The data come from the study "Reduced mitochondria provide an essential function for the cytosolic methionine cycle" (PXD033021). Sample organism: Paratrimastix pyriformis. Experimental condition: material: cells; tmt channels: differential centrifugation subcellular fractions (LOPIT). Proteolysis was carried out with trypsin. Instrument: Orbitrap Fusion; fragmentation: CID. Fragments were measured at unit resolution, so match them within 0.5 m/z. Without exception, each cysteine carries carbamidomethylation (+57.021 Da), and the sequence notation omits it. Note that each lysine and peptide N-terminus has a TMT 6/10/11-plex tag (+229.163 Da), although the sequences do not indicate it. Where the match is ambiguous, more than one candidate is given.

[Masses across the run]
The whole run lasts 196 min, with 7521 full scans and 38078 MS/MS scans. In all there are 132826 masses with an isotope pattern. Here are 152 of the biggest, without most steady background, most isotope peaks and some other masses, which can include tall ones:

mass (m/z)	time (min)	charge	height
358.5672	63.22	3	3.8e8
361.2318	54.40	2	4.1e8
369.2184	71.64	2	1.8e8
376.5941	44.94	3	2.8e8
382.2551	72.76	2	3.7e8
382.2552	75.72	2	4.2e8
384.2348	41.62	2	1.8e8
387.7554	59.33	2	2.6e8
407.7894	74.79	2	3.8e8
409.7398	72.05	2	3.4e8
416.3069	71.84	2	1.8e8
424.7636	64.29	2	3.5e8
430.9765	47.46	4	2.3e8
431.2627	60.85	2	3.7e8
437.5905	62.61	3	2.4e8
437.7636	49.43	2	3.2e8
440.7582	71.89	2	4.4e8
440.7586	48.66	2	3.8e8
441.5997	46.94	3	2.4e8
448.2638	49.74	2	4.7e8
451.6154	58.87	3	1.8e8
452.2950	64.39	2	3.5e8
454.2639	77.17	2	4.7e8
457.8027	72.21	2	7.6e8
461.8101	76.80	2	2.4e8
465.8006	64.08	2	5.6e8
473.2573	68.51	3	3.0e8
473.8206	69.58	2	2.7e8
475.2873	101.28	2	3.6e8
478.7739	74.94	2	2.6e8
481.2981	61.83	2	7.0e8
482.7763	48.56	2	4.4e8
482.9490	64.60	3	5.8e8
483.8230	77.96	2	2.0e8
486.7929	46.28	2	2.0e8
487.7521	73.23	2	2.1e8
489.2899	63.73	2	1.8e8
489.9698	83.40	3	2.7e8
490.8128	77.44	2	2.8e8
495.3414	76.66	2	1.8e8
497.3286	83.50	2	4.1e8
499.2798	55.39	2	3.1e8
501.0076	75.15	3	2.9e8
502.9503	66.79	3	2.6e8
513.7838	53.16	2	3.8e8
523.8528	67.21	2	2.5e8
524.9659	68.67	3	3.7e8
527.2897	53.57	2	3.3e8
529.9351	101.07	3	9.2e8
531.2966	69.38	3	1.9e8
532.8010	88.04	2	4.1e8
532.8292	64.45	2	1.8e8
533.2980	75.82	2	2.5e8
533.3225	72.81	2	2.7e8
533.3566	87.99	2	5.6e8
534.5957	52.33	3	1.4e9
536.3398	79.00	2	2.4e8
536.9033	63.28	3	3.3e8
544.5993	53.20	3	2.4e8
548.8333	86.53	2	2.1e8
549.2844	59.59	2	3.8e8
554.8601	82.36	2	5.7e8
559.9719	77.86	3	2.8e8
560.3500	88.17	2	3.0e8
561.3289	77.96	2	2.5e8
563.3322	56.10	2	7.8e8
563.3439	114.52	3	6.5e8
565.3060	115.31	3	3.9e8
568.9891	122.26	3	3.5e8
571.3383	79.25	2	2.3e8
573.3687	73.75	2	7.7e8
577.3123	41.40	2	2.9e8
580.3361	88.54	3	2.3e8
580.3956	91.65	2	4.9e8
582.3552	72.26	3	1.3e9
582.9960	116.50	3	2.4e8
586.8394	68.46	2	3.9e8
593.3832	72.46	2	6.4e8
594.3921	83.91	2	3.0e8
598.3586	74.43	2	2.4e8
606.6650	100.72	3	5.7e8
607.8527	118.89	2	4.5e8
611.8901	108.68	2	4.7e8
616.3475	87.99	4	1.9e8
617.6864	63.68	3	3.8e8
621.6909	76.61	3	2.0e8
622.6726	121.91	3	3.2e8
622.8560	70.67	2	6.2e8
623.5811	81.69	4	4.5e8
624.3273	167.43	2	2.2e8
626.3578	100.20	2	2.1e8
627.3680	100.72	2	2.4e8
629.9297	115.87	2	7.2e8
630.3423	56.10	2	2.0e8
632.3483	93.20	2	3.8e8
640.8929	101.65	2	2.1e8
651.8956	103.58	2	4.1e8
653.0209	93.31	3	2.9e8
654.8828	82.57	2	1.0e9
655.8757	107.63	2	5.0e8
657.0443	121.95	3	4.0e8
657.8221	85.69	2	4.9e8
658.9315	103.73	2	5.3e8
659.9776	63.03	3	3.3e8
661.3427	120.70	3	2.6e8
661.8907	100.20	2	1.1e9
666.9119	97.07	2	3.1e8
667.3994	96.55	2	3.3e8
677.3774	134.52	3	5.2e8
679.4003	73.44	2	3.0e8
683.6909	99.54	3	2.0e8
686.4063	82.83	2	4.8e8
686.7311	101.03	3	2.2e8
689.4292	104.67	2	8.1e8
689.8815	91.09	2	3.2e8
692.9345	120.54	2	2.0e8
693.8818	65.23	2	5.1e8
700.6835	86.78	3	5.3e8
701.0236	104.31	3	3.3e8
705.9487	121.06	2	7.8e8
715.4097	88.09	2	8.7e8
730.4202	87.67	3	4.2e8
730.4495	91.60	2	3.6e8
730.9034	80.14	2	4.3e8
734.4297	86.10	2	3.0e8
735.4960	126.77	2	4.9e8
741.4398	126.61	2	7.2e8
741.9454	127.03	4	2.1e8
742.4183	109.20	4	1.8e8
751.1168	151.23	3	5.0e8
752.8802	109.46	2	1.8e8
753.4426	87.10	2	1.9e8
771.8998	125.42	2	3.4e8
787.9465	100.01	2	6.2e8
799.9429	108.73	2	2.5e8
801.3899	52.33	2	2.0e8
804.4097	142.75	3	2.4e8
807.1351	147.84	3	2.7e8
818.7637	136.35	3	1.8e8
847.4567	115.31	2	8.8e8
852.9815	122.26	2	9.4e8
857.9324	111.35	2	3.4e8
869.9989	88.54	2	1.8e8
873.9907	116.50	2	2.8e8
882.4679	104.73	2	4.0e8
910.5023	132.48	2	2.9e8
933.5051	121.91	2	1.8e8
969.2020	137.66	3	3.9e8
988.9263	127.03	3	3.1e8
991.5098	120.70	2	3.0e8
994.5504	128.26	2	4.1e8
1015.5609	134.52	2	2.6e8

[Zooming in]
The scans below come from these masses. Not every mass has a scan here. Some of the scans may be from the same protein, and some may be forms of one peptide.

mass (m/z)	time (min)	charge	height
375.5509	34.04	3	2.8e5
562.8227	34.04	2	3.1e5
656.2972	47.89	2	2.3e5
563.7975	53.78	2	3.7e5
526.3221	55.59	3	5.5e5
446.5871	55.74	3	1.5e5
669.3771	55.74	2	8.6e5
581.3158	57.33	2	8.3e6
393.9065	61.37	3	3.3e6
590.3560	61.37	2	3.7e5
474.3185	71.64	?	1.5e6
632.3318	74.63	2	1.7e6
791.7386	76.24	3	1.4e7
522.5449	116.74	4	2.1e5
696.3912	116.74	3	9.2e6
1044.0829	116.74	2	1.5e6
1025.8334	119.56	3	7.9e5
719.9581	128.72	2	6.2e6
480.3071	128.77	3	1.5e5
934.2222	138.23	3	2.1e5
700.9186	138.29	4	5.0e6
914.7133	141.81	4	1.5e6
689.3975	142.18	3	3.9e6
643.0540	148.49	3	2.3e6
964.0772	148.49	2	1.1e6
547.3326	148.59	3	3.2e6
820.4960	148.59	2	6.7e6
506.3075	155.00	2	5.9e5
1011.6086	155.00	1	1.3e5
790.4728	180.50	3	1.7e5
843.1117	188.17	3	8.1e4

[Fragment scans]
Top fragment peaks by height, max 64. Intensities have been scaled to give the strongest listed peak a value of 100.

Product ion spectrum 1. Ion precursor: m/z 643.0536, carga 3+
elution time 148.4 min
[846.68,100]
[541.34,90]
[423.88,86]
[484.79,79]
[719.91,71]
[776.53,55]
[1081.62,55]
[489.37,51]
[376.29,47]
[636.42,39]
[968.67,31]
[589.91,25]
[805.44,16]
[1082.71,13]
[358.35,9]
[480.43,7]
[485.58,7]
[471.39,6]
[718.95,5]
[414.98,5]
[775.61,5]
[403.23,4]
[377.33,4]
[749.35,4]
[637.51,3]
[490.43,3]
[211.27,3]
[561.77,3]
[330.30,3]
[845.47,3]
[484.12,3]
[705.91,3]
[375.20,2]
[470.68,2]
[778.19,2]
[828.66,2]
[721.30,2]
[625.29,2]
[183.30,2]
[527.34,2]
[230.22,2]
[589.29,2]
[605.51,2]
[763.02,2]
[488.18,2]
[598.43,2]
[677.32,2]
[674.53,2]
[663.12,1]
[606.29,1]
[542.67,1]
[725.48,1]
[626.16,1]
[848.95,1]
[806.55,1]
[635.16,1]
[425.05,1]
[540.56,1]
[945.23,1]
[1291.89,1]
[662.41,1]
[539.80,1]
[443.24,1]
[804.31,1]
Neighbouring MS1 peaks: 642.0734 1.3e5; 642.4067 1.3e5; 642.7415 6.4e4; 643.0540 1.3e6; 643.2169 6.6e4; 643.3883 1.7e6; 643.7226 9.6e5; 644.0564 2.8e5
Assigned peaks: y1 +K 376.29, y2 +I 489.37, y3 +F 636.42, y4 2+ +L 375.20, y5 +P 846.68, y5 2+ 423.88, y6 2+ +L 480.43, y7 2+ +Y 561.77, b5 805.44, b5 2+ 403.23, b6 +Y 968.67, b6 2+ 484.79, b7 +L 1081.62, b7 2+ 541.34, b8 2+ +P 589.91, b10 2+ +LF 719.91, b11 2+ +I 776.53, y5-H2O 828.66, a1 330.30, b1 or y1-H2O 358.35, y1 iso1 377.33, y2 iso1 490.43, b5 iso1 806.55, b7 iso1 1082.71
Candidates, best first: {"QFTAQYLPLFIK": "99%"}
From: Apoptosis inhibitory 5 (PAPYR_4400, A0ABQ8UMG6)

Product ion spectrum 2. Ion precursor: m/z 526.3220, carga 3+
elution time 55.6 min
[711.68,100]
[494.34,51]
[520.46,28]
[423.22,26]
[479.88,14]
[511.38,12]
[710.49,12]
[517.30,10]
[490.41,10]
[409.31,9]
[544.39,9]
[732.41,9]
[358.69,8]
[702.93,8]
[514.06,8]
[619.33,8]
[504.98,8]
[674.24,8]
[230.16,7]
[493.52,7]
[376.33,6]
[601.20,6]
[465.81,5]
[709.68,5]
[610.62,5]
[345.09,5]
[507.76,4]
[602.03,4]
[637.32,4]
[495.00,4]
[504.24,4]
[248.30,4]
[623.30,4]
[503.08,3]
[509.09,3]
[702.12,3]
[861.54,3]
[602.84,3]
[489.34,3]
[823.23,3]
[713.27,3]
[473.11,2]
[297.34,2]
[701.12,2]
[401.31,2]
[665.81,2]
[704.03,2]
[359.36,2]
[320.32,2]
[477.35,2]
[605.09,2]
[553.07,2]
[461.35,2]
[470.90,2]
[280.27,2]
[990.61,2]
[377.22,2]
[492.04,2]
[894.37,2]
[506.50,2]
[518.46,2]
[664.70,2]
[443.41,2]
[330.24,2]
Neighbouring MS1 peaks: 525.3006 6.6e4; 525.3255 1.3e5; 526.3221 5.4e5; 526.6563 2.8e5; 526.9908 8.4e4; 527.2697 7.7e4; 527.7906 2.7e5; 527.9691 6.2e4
Assigned peaks: y1 +K 376.33, y2 +N 490.41, y3 +E 619.33, y4 +I 732.41, y5 +E 861.54, y6 +E 990.61, b2 2+ +KE 358.69, b3 2+ +E 423.22, b4 2+ +I 479.88, b5 2+ +E 544.39, parent-H2O 3+ 520.46, y1 iso1 377.22
Candidates, best first: {"KEEIENK": "99%"}
From: Apoptosis inhibitory 5 (PAPYR_4400, A0ABQ8UMG6)

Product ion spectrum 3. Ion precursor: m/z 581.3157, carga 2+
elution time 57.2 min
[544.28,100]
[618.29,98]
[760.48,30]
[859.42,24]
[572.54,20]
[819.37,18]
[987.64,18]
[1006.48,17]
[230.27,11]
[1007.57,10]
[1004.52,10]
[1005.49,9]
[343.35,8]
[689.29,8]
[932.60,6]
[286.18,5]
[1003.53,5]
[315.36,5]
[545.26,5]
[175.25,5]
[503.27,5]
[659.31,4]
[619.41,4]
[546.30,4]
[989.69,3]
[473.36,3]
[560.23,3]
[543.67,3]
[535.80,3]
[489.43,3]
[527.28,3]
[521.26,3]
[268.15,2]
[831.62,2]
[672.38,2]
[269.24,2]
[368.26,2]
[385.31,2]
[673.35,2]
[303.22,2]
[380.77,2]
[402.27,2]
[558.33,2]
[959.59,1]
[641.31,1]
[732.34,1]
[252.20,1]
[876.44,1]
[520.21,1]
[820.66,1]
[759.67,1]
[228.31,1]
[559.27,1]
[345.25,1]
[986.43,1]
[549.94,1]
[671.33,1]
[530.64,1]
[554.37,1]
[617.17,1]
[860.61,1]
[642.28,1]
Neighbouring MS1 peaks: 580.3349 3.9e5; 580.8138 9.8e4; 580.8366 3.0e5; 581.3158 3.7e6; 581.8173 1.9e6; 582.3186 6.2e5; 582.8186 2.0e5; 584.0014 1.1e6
Assigned peaks: y1 +R 175.25, y3 +VQ 402.27, y4 +A 473.36, y5 +A 544.28, y6 +D 659.31, y7 +C 819.37, b1 +L 343.35, b2 +C 503.27, b3 +D 618.29, b4 +A 689.29, b5 +A 760.48, b6 +V 859.42, b7 +Q 987.64, y2-NH3 286.18, y5-NH3 527.28, a1 315.36, parent-H2O 2+ 572.54, y5 iso1 545.26, b3 iso1 619.41, b6 iso1 860.61
Candidates, best first: {"LCDAAVQR": "99%"}
From: F/Y-rich N-terminus family protein (PAPYR_6236, A0ABQ8UIT3)

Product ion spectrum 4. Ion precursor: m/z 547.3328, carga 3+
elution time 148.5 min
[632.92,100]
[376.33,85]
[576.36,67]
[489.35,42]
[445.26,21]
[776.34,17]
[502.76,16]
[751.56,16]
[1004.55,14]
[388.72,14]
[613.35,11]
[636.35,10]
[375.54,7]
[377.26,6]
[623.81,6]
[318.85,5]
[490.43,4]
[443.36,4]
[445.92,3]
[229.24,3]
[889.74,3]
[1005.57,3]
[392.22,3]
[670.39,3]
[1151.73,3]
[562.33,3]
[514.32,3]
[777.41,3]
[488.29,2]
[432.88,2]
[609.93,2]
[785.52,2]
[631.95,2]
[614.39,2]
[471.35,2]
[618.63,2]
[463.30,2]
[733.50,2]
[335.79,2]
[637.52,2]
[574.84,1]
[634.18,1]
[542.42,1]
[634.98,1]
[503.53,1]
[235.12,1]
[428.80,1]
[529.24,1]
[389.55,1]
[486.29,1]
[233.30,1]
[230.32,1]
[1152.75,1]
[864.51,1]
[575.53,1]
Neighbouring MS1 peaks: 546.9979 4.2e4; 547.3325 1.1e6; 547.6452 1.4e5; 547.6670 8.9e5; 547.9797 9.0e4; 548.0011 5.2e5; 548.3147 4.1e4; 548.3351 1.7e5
Assigned peaks: y1 +K 376.33, y2 +L 489.35, y3 +F 636.35, y3 2+ 318.85, y4 +D 751.56, y5 2+ +L 432.88, b2 +NV 443.36, b4 +VA 613.35, b5 +Y 776.34, b5 2+ 388.72, b6 +L 889.74, b6 2+ 445.26, b7 +D 1004.55, b7 2+ 502.76, b8 +F 1151.73, b8 2+ 576.36, b9 2+ +L 632.92, b9-H2O 2+ 623.81, y1 iso1 377.26, y2 iso1 490.43, b4 iso1 614.39, y3 iso1 637.52, b5 iso1 777.41, b7 iso1 1005.57, b8 iso1 1152.75
Candidates, best first: {"NVVAYLDFLK": "99%"}
From: Apoptosis inhibitory 5 (PAPYR_4400, A0ABQ8UMG6)

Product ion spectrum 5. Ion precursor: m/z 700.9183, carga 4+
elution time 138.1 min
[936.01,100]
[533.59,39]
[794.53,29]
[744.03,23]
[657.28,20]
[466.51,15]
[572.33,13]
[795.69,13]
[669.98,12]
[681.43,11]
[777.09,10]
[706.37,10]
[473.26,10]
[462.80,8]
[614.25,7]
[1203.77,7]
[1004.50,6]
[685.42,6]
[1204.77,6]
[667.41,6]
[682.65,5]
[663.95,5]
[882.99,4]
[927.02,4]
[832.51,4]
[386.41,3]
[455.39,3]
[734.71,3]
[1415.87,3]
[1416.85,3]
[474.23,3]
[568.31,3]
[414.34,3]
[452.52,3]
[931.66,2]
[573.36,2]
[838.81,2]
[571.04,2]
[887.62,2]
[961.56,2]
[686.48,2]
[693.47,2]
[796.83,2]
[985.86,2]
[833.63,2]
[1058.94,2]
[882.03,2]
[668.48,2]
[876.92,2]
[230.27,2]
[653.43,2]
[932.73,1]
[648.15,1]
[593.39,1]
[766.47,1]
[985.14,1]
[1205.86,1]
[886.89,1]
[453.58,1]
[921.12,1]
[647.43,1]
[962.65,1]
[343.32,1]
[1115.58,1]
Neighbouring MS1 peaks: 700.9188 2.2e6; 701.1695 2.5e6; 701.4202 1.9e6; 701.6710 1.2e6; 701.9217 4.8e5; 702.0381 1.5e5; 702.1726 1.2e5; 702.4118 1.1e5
Assigned peaks: y4 473.26, y5 +V 572.33, y6 +L 685.42, y7 +F 832.51, y8 +E 961.56, y10 +LE 1203.77, y12 +PD 1415.87, y14 2+ +PK 936.01, y15 2+ +H 1004.50, y15 3+ 669.98, b2 +LA 414.34, b4 +PG 568.31, b5 +L 681.43, b6 +L 794.53, b7 +H 931.66, b7 2+ 466.51, b11 3+ 533.59, b14 3+ +LEE 657.28, b15 3+ +F 706.37, b16 3+ +L 744.03, b17 3+ +V 777.09, y6-H2O 667.41, a2 386.41, y4 iso1 474.23, y5 iso1 573.36, y6-H2O iso1 668.48, y6 iso1 686.48, b6 iso1 795.69, y7 iso1 833.63, b7 iso1 932.73, y8 iso1 962.65, y10 iso1 1204.77, y12 iso1 1416.85
Candidates, best first: {"LAPGLLHPKPDLEEFLVGQIR": "99%"}
From: Apoptosis inhibitory 5 (PAPYR_4400, A0ABQ8UMG6)

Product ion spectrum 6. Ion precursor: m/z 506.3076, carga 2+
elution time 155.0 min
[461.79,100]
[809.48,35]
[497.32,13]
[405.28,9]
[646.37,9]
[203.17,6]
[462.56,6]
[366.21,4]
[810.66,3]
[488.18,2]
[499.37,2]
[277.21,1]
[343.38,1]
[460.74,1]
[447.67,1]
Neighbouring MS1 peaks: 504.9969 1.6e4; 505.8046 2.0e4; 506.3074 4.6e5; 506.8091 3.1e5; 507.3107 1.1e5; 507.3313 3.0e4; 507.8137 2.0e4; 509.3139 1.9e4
Assigned peaks: y2 +LA 203.17, y3 +Y 366.21, b3 +LVG 499.37, b4 +F 646.37, b5 +Y 809.48, parent-H2O 2+ 497.32, b5 iso1 810.66
Candidates, best first: {"LVGFYLA": "99%"}
From: Apoptosis inhibitory 5 (PAPYR_4400, A0ABQ8UMG6)

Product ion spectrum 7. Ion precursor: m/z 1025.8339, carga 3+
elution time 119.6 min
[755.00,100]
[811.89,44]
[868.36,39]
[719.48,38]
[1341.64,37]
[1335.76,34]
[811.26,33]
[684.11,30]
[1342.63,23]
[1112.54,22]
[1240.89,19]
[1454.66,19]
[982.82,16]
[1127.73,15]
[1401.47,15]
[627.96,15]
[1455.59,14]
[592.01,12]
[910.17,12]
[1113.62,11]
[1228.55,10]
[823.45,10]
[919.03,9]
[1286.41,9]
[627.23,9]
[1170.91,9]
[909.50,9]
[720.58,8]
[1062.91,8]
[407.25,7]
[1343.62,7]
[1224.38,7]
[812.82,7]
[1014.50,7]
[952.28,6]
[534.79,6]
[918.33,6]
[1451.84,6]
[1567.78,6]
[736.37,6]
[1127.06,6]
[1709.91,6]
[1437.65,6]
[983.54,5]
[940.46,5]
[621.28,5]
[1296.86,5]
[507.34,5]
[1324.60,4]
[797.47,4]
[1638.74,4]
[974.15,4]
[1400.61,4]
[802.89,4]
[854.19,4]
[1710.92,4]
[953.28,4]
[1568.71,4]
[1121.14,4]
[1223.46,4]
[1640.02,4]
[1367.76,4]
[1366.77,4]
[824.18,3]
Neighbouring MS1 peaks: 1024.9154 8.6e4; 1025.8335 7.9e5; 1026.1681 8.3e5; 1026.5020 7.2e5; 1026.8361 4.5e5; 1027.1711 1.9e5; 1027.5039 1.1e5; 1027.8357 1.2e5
Assigned peaks: y3 +MTR 407.25, y6 +DDV 736.37, y7 +S 823.45, y9 +CE 1112.54, y11 +TQ 1341.64, y12 +I 1454.66, y13 +L 1567.78, y14 +A 1638.74, y15 +A 1709.91, b2 +NY 507.34, b6 940.46, b7 2+ +Q 534.79, b8 2+ +N 592.01, b9 2+ +A 627.23, b10 2+ +I 684.11, b11 2+ +A 719.48, b12 2+ +A 755.00, b13 2+ +L 811.89, b14 2+ +I 868.36, b16 2+ +TQ 982.82, b17 2+ +C 1062.91, b18 2+ +E 1127.06, b19 2+ +S 1170.91, b20 2+ +D 1228.55, y10-NH3 1223.46, y11-NH3 1324.60, b15-H2O 2+ 909.50, y9 iso1 1113.62, y11 iso1 1342.63, y12 iso1 1455.59, y13 iso1 1568.71, y15 iso1 1710.92
Candidates, best first: {"NYPQHAQNAIAALITQCESDDVMTR": "99%"}
From: Apoptosis inhibitory 5 (PAPYR_4400, A0ABQ8UMG6)

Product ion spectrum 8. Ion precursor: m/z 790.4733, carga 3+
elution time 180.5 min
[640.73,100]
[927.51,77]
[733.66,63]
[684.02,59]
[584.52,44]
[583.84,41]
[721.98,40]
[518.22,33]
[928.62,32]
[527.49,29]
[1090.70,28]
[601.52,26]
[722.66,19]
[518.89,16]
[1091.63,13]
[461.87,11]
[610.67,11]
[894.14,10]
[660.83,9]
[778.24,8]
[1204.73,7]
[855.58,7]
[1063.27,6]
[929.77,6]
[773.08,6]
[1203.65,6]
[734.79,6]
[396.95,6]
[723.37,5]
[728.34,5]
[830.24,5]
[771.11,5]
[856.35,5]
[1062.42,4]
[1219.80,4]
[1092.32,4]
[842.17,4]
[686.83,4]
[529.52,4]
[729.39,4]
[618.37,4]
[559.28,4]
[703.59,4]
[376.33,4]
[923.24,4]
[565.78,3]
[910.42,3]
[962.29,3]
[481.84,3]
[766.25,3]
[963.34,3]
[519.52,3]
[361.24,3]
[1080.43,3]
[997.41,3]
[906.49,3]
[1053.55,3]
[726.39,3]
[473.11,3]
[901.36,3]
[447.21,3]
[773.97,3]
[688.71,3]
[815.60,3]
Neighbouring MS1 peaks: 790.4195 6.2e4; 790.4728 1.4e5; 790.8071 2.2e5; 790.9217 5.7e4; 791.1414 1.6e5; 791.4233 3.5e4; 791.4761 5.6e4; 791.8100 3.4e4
Assigned peaks: y5 559.28, y9 927.51, y10 +Y 1090.70, y11 +L 1203.65, b5 726.39, b8 +ITI 1053.55, b8 2+ 527.49, b10 2+ +LL 640.73, b11 2+ +Y 721.98, b14 2+ +PGI 855.58, y9 iso1 928.62, y10 iso1 1091.63
Candidates, best first: {"VSPNVITILLYPGITGDLVR": "99%"}
From: asparaginase (PAPYR_932, A0ABQ8UUV0)

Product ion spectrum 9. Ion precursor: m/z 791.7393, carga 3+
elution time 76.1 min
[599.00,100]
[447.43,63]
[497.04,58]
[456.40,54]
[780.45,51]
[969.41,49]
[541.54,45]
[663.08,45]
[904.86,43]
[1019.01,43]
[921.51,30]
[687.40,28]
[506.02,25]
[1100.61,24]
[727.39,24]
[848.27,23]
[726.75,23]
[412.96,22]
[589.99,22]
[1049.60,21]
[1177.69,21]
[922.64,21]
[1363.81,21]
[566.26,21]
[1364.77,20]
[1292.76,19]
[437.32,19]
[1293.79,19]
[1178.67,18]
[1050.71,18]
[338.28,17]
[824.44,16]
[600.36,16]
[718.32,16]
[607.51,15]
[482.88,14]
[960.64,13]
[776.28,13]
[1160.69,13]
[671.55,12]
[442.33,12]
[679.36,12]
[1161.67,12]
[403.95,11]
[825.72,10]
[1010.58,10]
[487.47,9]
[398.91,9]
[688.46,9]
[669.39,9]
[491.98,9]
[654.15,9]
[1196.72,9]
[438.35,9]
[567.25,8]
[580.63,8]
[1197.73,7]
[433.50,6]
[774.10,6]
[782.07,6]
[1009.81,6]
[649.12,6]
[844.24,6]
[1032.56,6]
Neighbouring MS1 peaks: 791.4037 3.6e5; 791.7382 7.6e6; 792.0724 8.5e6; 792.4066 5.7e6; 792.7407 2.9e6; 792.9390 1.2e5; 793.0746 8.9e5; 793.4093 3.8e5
Assigned peaks: y2 +YR 338.28, y3 +V 437.32, y4 +E 566.26, y5 +L 679.36, y7 +QN 921.51, y8 +Q 1049.60, y9 +Q 1177.69, y10 +D 1292.76, y11 +A 1363.81, y14 2+ +HSV 844.24, b3 +EQL 600.36, b4 +S 687.40, b5 +H 824.44, b5 2+ 412.96, b6 2+ +S 456.40, b7 +V 1010.58, b7 2+ 506.02, b8 2+ +A 541.54, b9 +D 1196.72, b9 2+ 599.00, b10 2+ +Q 663.08, b13 2+ +QQN 848.27, b14 2+ +L 904.86, b15 2+ +E 969.41, b16 2+ +V 1019.01, y8-NH3 1032.56, b4-H2O 669.39, b12-H2O 2+ 782.07, y4 iso1 567.25, b4 iso1 688.46, y7 iso1 922.64, b9 iso1 1197.73, y10 iso1 1293.79, y11 iso1 1364.77
Candidates, best first: {"EQLSHSVADQQQNLEVYR": "99%"}
From: F/Y-rich N-terminus family protein (PAPYR_6236, A0ABQ8UIT3)

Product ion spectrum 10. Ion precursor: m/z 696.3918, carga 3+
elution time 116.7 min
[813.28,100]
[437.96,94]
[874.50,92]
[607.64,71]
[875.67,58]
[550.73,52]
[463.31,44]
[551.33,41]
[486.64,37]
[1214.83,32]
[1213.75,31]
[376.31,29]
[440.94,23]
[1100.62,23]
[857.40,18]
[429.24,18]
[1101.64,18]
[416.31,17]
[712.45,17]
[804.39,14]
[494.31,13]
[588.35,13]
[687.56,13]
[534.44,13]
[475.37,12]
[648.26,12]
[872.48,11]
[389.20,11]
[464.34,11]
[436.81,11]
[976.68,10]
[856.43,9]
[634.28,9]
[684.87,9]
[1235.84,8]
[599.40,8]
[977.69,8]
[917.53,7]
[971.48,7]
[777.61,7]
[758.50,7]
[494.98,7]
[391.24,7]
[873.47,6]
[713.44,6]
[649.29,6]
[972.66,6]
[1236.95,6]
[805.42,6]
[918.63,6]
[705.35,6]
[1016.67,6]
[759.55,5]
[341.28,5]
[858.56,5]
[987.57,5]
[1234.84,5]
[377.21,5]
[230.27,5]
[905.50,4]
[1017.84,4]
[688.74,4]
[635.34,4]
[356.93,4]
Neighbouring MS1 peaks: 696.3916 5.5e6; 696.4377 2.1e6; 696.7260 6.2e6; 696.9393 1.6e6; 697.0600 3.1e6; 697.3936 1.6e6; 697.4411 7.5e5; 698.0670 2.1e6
Assigned peaks: y1 +K 376.31, y2 +S 463.31, y3 +A 534.44, y4 +N 648.26, y5 2+ +E 389.20, y6 +P 874.50, y6 2+ 437.96, y7 +L 987.57, y7 2+ 494.31, b4 599.40, b5 +I 712.45, b6 +C 872.48, b6 2+ 436.81, b7 +V 971.48, b7 2+ 486.64, b8 +E 1100.62, b8 2+ 550.73, b9 +L 1213.75, b9 2+ 607.64, b13 2+ 813.28, y6-NH3 857.40, b14 2+ or y6-H2O 856.43, y1 iso1 377.21, y2 iso1 464.34, y4 iso1 649.29, b5 iso1 713.44, y6-NH3 iso1 858.56, b6 iso1 873.47, y6 iso1 875.67, b7 iso1 972.66, b8 iso1 1101.64
Candidates, best first: {"GLAQICVELPENASK": "99%"}
From: Apoptosis inhibitory 5 (PAPYR_4400, A0ABQ8UMG6)

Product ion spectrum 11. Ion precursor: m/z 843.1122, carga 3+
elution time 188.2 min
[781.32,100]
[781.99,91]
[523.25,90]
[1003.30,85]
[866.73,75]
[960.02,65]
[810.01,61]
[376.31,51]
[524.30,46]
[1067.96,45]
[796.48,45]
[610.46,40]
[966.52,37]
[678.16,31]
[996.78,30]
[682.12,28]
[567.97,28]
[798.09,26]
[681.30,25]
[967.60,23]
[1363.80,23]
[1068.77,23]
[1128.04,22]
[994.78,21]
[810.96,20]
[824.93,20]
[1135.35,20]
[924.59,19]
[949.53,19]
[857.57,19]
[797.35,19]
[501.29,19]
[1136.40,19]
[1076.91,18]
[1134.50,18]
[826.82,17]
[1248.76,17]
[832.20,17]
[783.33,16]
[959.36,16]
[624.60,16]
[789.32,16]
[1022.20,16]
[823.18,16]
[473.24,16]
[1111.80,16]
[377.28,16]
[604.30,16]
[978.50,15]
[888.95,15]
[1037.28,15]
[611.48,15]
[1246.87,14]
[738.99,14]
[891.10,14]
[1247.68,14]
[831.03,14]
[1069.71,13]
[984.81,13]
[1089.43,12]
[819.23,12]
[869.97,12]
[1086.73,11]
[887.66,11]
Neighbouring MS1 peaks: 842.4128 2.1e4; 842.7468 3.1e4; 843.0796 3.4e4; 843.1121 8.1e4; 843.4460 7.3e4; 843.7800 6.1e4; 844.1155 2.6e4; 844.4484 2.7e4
Assigned peaks: y1 +K 376.31, y2 +F 523.25, y3 +S 610.46, y4 +A 681.30, y5 +D 796.48, y7 +GL 966.52, y14 2+ 869.97, b5 789.32, b8 +TML 1134.50, b9 2+ +L 624.60, b10 2+ +D 682.12, b12 2+ +QA 781.32, b13 2+ +G 810.01, b14 2+ +L 866.73, b16 2+ +DA 959.36, b17 2+ +S 1003.30, b18 2+ +F 1076.91, y7-NH3 949.53, b14-H2O 2+ 857.57, y1 iso1 377.28, y3 iso1 611.48, y5 iso1 797.35, y7 iso1 967.60
Candidates, best first: {"ADELMTMLLDQAGLDASFK": "99%"}
From: Apoptosis inhibitory 5 (PAPYR_4400, A0ABQ8UMG6)

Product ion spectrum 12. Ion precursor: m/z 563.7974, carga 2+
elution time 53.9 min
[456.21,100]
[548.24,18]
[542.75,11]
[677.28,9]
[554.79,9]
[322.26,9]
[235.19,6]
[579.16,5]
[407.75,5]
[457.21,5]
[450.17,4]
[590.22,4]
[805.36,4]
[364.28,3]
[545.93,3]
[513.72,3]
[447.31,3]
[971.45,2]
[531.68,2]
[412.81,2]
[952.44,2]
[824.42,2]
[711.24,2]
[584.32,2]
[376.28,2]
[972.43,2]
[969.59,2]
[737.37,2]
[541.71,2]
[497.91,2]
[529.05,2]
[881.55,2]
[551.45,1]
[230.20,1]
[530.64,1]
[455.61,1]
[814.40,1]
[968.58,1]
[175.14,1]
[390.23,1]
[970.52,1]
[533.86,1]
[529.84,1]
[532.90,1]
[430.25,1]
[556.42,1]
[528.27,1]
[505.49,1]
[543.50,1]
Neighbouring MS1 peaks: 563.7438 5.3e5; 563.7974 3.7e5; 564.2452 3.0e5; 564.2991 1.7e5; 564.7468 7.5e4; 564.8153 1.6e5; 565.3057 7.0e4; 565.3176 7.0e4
Assigned peaks: y5 579.16, b3 +CTG 548.24, b4 +Y 711.24, b5 +L 824.42, b7 +GA 952.44, parent-H2O 2+ 554.79
Candidates, best first: {"CTGYLGAR": "90%"}
From: F/Y-rich N-terminus family protein (PAPYR_6236, A0ABQ8UIT3)

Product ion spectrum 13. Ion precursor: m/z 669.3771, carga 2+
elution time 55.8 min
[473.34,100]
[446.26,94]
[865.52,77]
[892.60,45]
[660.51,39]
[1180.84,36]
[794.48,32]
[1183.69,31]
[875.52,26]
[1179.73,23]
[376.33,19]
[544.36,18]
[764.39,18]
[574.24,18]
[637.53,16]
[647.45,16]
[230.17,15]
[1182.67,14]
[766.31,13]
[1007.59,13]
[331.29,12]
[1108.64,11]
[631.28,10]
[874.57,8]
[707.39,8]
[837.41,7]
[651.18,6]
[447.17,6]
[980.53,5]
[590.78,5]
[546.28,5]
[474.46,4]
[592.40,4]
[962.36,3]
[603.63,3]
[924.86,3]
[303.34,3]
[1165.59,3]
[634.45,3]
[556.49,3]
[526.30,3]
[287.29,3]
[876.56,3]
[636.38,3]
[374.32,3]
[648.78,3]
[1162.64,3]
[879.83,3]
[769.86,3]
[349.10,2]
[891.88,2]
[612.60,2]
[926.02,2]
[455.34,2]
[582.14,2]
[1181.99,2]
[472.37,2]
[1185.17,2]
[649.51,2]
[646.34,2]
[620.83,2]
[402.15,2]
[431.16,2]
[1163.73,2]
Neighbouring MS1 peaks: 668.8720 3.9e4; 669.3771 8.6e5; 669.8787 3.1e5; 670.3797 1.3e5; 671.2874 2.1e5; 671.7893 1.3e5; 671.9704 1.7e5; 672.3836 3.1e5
Assigned peaks: y1 +K 376.33, y2 +P 473.34, y3 +A 544.36, y4 +Y 707.39, y5 +G 764.39, y6 +Q 892.60, y7 +D 1007.59, b1 +T 331.29, b2 +D 446.26, b3 +Q 574.24, b4 +G 631.28, b5 +Y 794.48, b6 +A 865.52, b7 +P 962.36, y2-H2O 455.34, y3-H2O 526.30, y6-H2O 874.57, y6-NH3 875.52, b3-H2O 556.49, a1 303.34, a3 546.28, a6 837.41, parent-H2O 2+ 660.51, b2 iso1 447.17, y2 iso1 474.46, y6-NH3 iso1 876.56
Candidates, best first: {"TDQGYAPK": "99%"}
From: asparaginase (PAPYR_932, A0ABQ8UUV0)

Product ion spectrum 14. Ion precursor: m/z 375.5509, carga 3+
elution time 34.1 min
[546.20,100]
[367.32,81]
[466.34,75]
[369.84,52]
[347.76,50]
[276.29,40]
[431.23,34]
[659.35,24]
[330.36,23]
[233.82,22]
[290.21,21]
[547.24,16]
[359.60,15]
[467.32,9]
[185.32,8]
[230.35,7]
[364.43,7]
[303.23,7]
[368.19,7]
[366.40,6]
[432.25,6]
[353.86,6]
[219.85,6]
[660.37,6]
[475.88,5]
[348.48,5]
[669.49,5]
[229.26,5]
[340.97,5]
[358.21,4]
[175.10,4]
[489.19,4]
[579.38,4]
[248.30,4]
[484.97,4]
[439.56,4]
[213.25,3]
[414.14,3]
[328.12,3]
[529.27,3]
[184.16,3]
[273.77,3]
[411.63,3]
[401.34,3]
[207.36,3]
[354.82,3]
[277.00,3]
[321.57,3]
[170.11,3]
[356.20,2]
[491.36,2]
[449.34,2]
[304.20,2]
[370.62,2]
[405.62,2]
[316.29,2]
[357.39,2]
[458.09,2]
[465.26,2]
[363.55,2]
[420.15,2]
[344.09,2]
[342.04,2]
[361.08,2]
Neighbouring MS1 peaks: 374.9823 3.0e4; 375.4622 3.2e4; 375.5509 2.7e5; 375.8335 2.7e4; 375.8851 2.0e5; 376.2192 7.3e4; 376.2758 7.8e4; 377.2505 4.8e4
Assigned peaks: y1 +R 175.10, y2 +Q 303.23, y3 +Q 431.23, y4 +D 546.20, y5 +L 659.35, y5 2+ 330.36, b1 +H 367.32, b2 +V 466.34, b2 2+ 233.82, b3 +L 579.38, b3 2+ 290.21, b4 2+ +D 347.76, parent-H2O 3+ 369.84, b1 iso1 368.19, y3 iso1 432.25, b2 iso1 467.32, y4 iso1 547.24, y5 iso1 660.37
Candidates, best first: {"HVLDQQR": "99%"}
From: Cathepsin B (PAPYR_952, A0ABQ8UT81)

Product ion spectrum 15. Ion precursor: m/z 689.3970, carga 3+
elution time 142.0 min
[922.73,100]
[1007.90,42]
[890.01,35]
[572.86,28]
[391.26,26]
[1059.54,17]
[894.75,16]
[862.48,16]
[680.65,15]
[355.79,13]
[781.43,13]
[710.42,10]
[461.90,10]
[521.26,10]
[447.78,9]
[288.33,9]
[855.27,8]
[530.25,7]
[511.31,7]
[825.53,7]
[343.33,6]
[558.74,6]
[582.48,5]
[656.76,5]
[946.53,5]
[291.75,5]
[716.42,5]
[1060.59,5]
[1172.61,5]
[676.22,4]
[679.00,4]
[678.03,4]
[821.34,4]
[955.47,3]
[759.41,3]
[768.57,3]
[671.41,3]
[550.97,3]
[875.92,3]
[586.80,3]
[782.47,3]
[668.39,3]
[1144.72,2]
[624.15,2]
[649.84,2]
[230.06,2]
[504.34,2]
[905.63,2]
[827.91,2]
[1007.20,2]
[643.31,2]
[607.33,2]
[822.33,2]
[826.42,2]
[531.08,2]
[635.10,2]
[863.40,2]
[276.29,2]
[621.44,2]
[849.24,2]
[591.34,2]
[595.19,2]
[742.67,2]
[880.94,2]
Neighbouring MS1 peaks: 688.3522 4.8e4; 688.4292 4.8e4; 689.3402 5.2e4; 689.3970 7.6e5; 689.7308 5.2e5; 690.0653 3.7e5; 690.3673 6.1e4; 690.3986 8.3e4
Assigned peaks: y2 +LR 288.33, y7 922.73, y7 2+ 461.90, y8 +H 1059.54, y9 +L 1172.61, y11 2+ +AL 679.00, y15 2+ 862.48, b1 +L 343.33, b3 +PA 511.31, b4 +A 582.48, b5 +Q 710.42, b5 2+ 355.79, b6 +A 781.43, b6 2+ 391.26, b7 +L 894.75, b8 +L 1007.90, b9 +H 1144.72, b9 2+ 572.86, b12 2+ +PFF 768.57, b14 2+ +NE 890.01, b15 2+ +L 946.53, y7-NH3 905.63, y8-H2O 2+ 521.26, b6 iso1 782.47, y8 iso1 1060.59
Candidates, best first: {"LPAAQALLHPFFNELR": "99%"}
From: Glycogen synthase kinase-3 beta (PAPYR_8683, A0ABQ8UA18)

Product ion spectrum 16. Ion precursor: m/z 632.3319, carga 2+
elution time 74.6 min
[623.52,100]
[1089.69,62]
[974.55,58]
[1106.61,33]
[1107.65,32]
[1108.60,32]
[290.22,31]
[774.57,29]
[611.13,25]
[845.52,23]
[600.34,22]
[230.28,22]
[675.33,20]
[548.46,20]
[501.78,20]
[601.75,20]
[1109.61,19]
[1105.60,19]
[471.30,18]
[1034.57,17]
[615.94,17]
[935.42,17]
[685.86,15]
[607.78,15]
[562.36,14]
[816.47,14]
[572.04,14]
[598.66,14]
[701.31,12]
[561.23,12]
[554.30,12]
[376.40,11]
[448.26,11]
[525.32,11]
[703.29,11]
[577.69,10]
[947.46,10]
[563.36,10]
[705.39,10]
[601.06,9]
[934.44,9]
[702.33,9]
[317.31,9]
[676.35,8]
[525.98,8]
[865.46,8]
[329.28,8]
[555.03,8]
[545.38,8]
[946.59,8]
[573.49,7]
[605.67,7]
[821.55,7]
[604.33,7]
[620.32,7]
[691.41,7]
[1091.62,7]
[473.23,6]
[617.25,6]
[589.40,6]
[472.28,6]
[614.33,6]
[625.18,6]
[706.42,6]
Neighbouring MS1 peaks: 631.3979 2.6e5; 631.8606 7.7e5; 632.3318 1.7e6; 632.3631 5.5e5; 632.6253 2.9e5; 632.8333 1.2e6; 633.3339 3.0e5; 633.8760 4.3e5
Assigned peaks: y2 +DR 290.22, y5 +VAE 589.40, y6 +N 703.29, y7 +L 816.47, y8 +M 947.46, b1 +S 317.31, b2 +M 448.26, b3 +L 561.23, b4 +N 675.33, b5 +V 774.57, b6 +A 845.52, b7 +E 974.55, b8 +D 1089.69, y4-NH3 473.23, a7 946.59, parent-H2O 2+ 623.52, b4 iso1 676.35
Candidates, best first: {"SMLNVAEDR": "99%"}
From: Williams-beuren syndrome critical region protein (PAPYR_8298, A0ABQ8UDF0)

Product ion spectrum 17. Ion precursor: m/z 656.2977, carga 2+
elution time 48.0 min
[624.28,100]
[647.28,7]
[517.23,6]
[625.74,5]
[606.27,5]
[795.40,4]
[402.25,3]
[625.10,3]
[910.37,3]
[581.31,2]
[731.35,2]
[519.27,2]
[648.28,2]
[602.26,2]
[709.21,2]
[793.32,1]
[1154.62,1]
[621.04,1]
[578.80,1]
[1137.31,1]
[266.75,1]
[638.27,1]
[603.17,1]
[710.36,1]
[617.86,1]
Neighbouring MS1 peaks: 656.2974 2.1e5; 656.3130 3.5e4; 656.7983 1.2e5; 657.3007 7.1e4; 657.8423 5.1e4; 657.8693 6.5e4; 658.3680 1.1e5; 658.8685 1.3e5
Assigned peaks: y6 795.40, y7 +D 910.37, b2 +GD 402.25, b3 +D 517.23, b5 +M[Oxidation]E 793.32
Candidates, best first: {"GDDM[Oxidation]ELCAR": "90%"}
From: Apoptosis inhibitory 5 (PAPYR_4400, A0ABQ8UMG6)

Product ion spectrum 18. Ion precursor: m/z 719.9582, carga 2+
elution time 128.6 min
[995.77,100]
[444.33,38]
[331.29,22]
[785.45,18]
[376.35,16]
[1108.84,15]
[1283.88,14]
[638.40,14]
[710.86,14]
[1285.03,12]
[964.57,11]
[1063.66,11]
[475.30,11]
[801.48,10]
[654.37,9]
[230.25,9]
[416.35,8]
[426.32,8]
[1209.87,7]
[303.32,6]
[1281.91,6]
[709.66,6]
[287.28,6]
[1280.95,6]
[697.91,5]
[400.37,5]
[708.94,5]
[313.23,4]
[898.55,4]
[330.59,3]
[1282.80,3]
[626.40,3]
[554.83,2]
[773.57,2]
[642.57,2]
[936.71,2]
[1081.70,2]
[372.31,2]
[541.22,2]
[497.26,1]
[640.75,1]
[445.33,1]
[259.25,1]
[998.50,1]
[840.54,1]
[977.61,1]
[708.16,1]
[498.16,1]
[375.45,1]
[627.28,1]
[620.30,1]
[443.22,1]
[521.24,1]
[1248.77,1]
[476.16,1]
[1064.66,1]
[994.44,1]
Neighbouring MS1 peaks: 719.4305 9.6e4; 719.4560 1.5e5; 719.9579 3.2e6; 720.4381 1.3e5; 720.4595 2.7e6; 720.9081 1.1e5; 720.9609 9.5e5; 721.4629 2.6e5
Assigned peaks: y1 +K 376.35, y2 +V 475.30, y3 +Y 638.40, y4 +F 785.45, y5 +I 898.55, y6 +P 995.77, y7 +L 1108.84, y7 2+ 554.83, b1 +T 331.29, b2 +L 444.33, b4 +PI 654.37, b5 +F 801.48, b6 +Y 964.57, b7 +V 1063.66, b2-H2O 426.32, a1 303.32, a2 416.35, a4 626.40, a5 773.57, parent-H2O 2+ 710.86, b2 iso1 445.33, y2 iso1 476.16, b7 iso1 1064.66
Candidates, best first: {"TLPIFYVK": "99%"}
From: Glycogen synthase kinase-3 beta (PAPYR_8683, A0ABQ8UA18)

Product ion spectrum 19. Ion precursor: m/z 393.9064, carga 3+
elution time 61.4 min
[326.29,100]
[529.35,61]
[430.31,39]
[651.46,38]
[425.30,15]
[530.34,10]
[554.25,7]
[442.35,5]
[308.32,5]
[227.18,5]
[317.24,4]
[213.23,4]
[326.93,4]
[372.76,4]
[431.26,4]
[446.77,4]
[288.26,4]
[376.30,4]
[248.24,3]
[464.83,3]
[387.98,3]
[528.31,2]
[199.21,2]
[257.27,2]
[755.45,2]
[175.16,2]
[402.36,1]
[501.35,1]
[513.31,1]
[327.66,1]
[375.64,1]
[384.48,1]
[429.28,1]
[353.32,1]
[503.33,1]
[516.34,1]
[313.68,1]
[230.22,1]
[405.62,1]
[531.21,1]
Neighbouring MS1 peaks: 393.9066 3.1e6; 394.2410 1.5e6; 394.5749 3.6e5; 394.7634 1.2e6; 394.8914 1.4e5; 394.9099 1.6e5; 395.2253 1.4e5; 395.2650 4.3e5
Assigned peaks: y2 +LR 288.26, y3 +H 425.30, y3 2+ 213.23, y4 +E 554.25, y5 +P 651.46, y5 2+ 326.29, b1 +S 317.24, b2 +L 430.31, b3 +V 529.35, b5 +PE 755.45, b6 2+ +H 446.77, b2 iso1 431.26, b3 iso1 530.34
Candidates, best first: {"SLVPEHLR": "99%"}
From: Glycogen synthase kinase-3 beta (PAPYR_8683, A0ABQ8UA18)

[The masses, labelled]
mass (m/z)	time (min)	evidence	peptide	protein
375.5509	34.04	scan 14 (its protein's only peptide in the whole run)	HVLDQQR	Cathepsin B (A0ABQ8UT81) (rests on one peptide)
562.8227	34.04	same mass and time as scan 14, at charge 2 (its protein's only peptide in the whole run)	HVLDQQR	Cathepsin B (A0ABQ8UT81) (rests on one peptide)
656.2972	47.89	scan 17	GDDM[Oxidation]ELCAR	Apoptosis inhibitory 5 (A0ABQ8UMG6)
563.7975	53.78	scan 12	CTGYLGAR	F/Y-rich N-terminus family protein (A0ABQ8UIT3)
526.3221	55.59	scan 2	KEEIENK	Apoptosis inhibitory 5 (A0ABQ8UMG6)
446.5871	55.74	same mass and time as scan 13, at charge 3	TDQGYAPK	asparaginase (A0ABQ8UUV0)
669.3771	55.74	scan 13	TDQGYAPK	asparaginase (A0ABQ8UUV0)
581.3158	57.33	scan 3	LCDAAVQR	F/Y-rich N-terminus family protein (A0ABQ8UIT3)
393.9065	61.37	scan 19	SLVPEHLR	Glycogen synthase kinase-3 beta (A0ABQ8UA18)
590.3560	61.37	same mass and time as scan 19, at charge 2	SLVPEHLR	Glycogen synthase kinase-3 beta (A0ABQ8UA18)
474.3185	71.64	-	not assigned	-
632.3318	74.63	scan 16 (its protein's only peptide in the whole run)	SMLNVAEDR	Williams-beuren syndrome critical region protein (A0ABQ8UDF0) (rests on one peptide)
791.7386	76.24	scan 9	EQLSHSVADQQQNLEVYR	F/Y-rich N-terminus family protein (A0ABQ8UIT3)
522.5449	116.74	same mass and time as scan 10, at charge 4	GLAQICVELPENASK	Apoptosis inhibitory 5 (A0ABQ8UMG6)
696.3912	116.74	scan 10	GLAQICVELPENASK	Apoptosis inhibitory 5 (A0ABQ8UMG6)
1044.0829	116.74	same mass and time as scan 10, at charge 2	GLAQICVELPENASK	Apoptosis inhibitory 5 (A0ABQ8UMG6)
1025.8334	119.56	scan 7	NYPQHAQNAIAALITQCESDDVMTR	Apoptosis inhibitory 5 (A0ABQ8UMG6)
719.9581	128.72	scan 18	TLPIFYVK	Glycogen synthase kinase-3 beta (A0ABQ8UA18)
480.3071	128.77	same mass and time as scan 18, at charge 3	TLPIFYVK	Glycogen synthase kinase-3 beta (A0ABQ8UA18)
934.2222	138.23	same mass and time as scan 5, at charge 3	LAPGLLHPKPDLEEFLVGQIR	Apoptosis inhibitory 5 (A0ABQ8UMG6)
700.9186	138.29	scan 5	LAPGLLHPKPDLEEFLVGQIR	Apoptosis inhibitory 5 (A0ABQ8UMG6)
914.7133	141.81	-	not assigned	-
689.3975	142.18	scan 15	LPAAQALLHPFFNELR	Glycogen synthase kinase-3 beta (A0ABQ8UA18)
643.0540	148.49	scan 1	QFTAQYLPLFIK	Apoptosis inhibitory 5 (A0ABQ8UMG6)
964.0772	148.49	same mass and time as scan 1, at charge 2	QFTAQYLPLFIK	Apoptosis inhibitory 5 (A0ABQ8UMG6)
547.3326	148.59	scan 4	NVVAYLDFLK	Apoptosis inhibitory 5 (A0ABQ8UMG6)
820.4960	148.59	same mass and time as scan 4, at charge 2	NVVAYLDFLK	Apoptosis inhibitory 5 (A0ABQ8UMG6)
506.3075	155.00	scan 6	LVGFYLA	Apoptosis inhibitory 5 (A0ABQ8UMG6)
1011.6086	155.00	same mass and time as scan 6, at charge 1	LVGFYLA	Apoptosis inhibitory 5 (A0ABQ8UMG6)
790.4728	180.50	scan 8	VSPNVITILLYPGITGDLVR	asparaginase (A0ABQ8UUV0)
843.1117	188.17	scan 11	ADELMTMLLDQAGLDASFK	Apoptosis inhibitory 5 (A0ABQ8UMG6)

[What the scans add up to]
- Scans 1, 2, 4, 5, 6, 7, 10, 11 and 17: 9 peptides of Apoptosis inhibitory 5 (PAPYR_4400, A0ABQ8UMG6). These scans cover residues 3-9, 62-98, 104-118, 193-213, 243-261, 278-286, 307-313 and 401-410 of its 711 residues.
- Scans 3, 9 and 12: 3 peptides of F/Y-rich N-terminus family protein (PAPYR_6236, A0ABQ8UIT3). These scans cover residues 370-377, 459-476 and 485-492 of its 757 residues.
- Scans 8 and 13: 2 peptides of asparaginase (PAPYR_932, A0ABQ8UUV0). These scans cover residues 51-58 and 240-259 of its 386 residues.
- Scans 15, 18 and 19: 3 peptides of Glycogen synthase kinase-3 beta (PAPYR_8683, A0ABQ8UA18). These scans cover residues 152-159, 345-360 and 392-399 of its 2411 residues.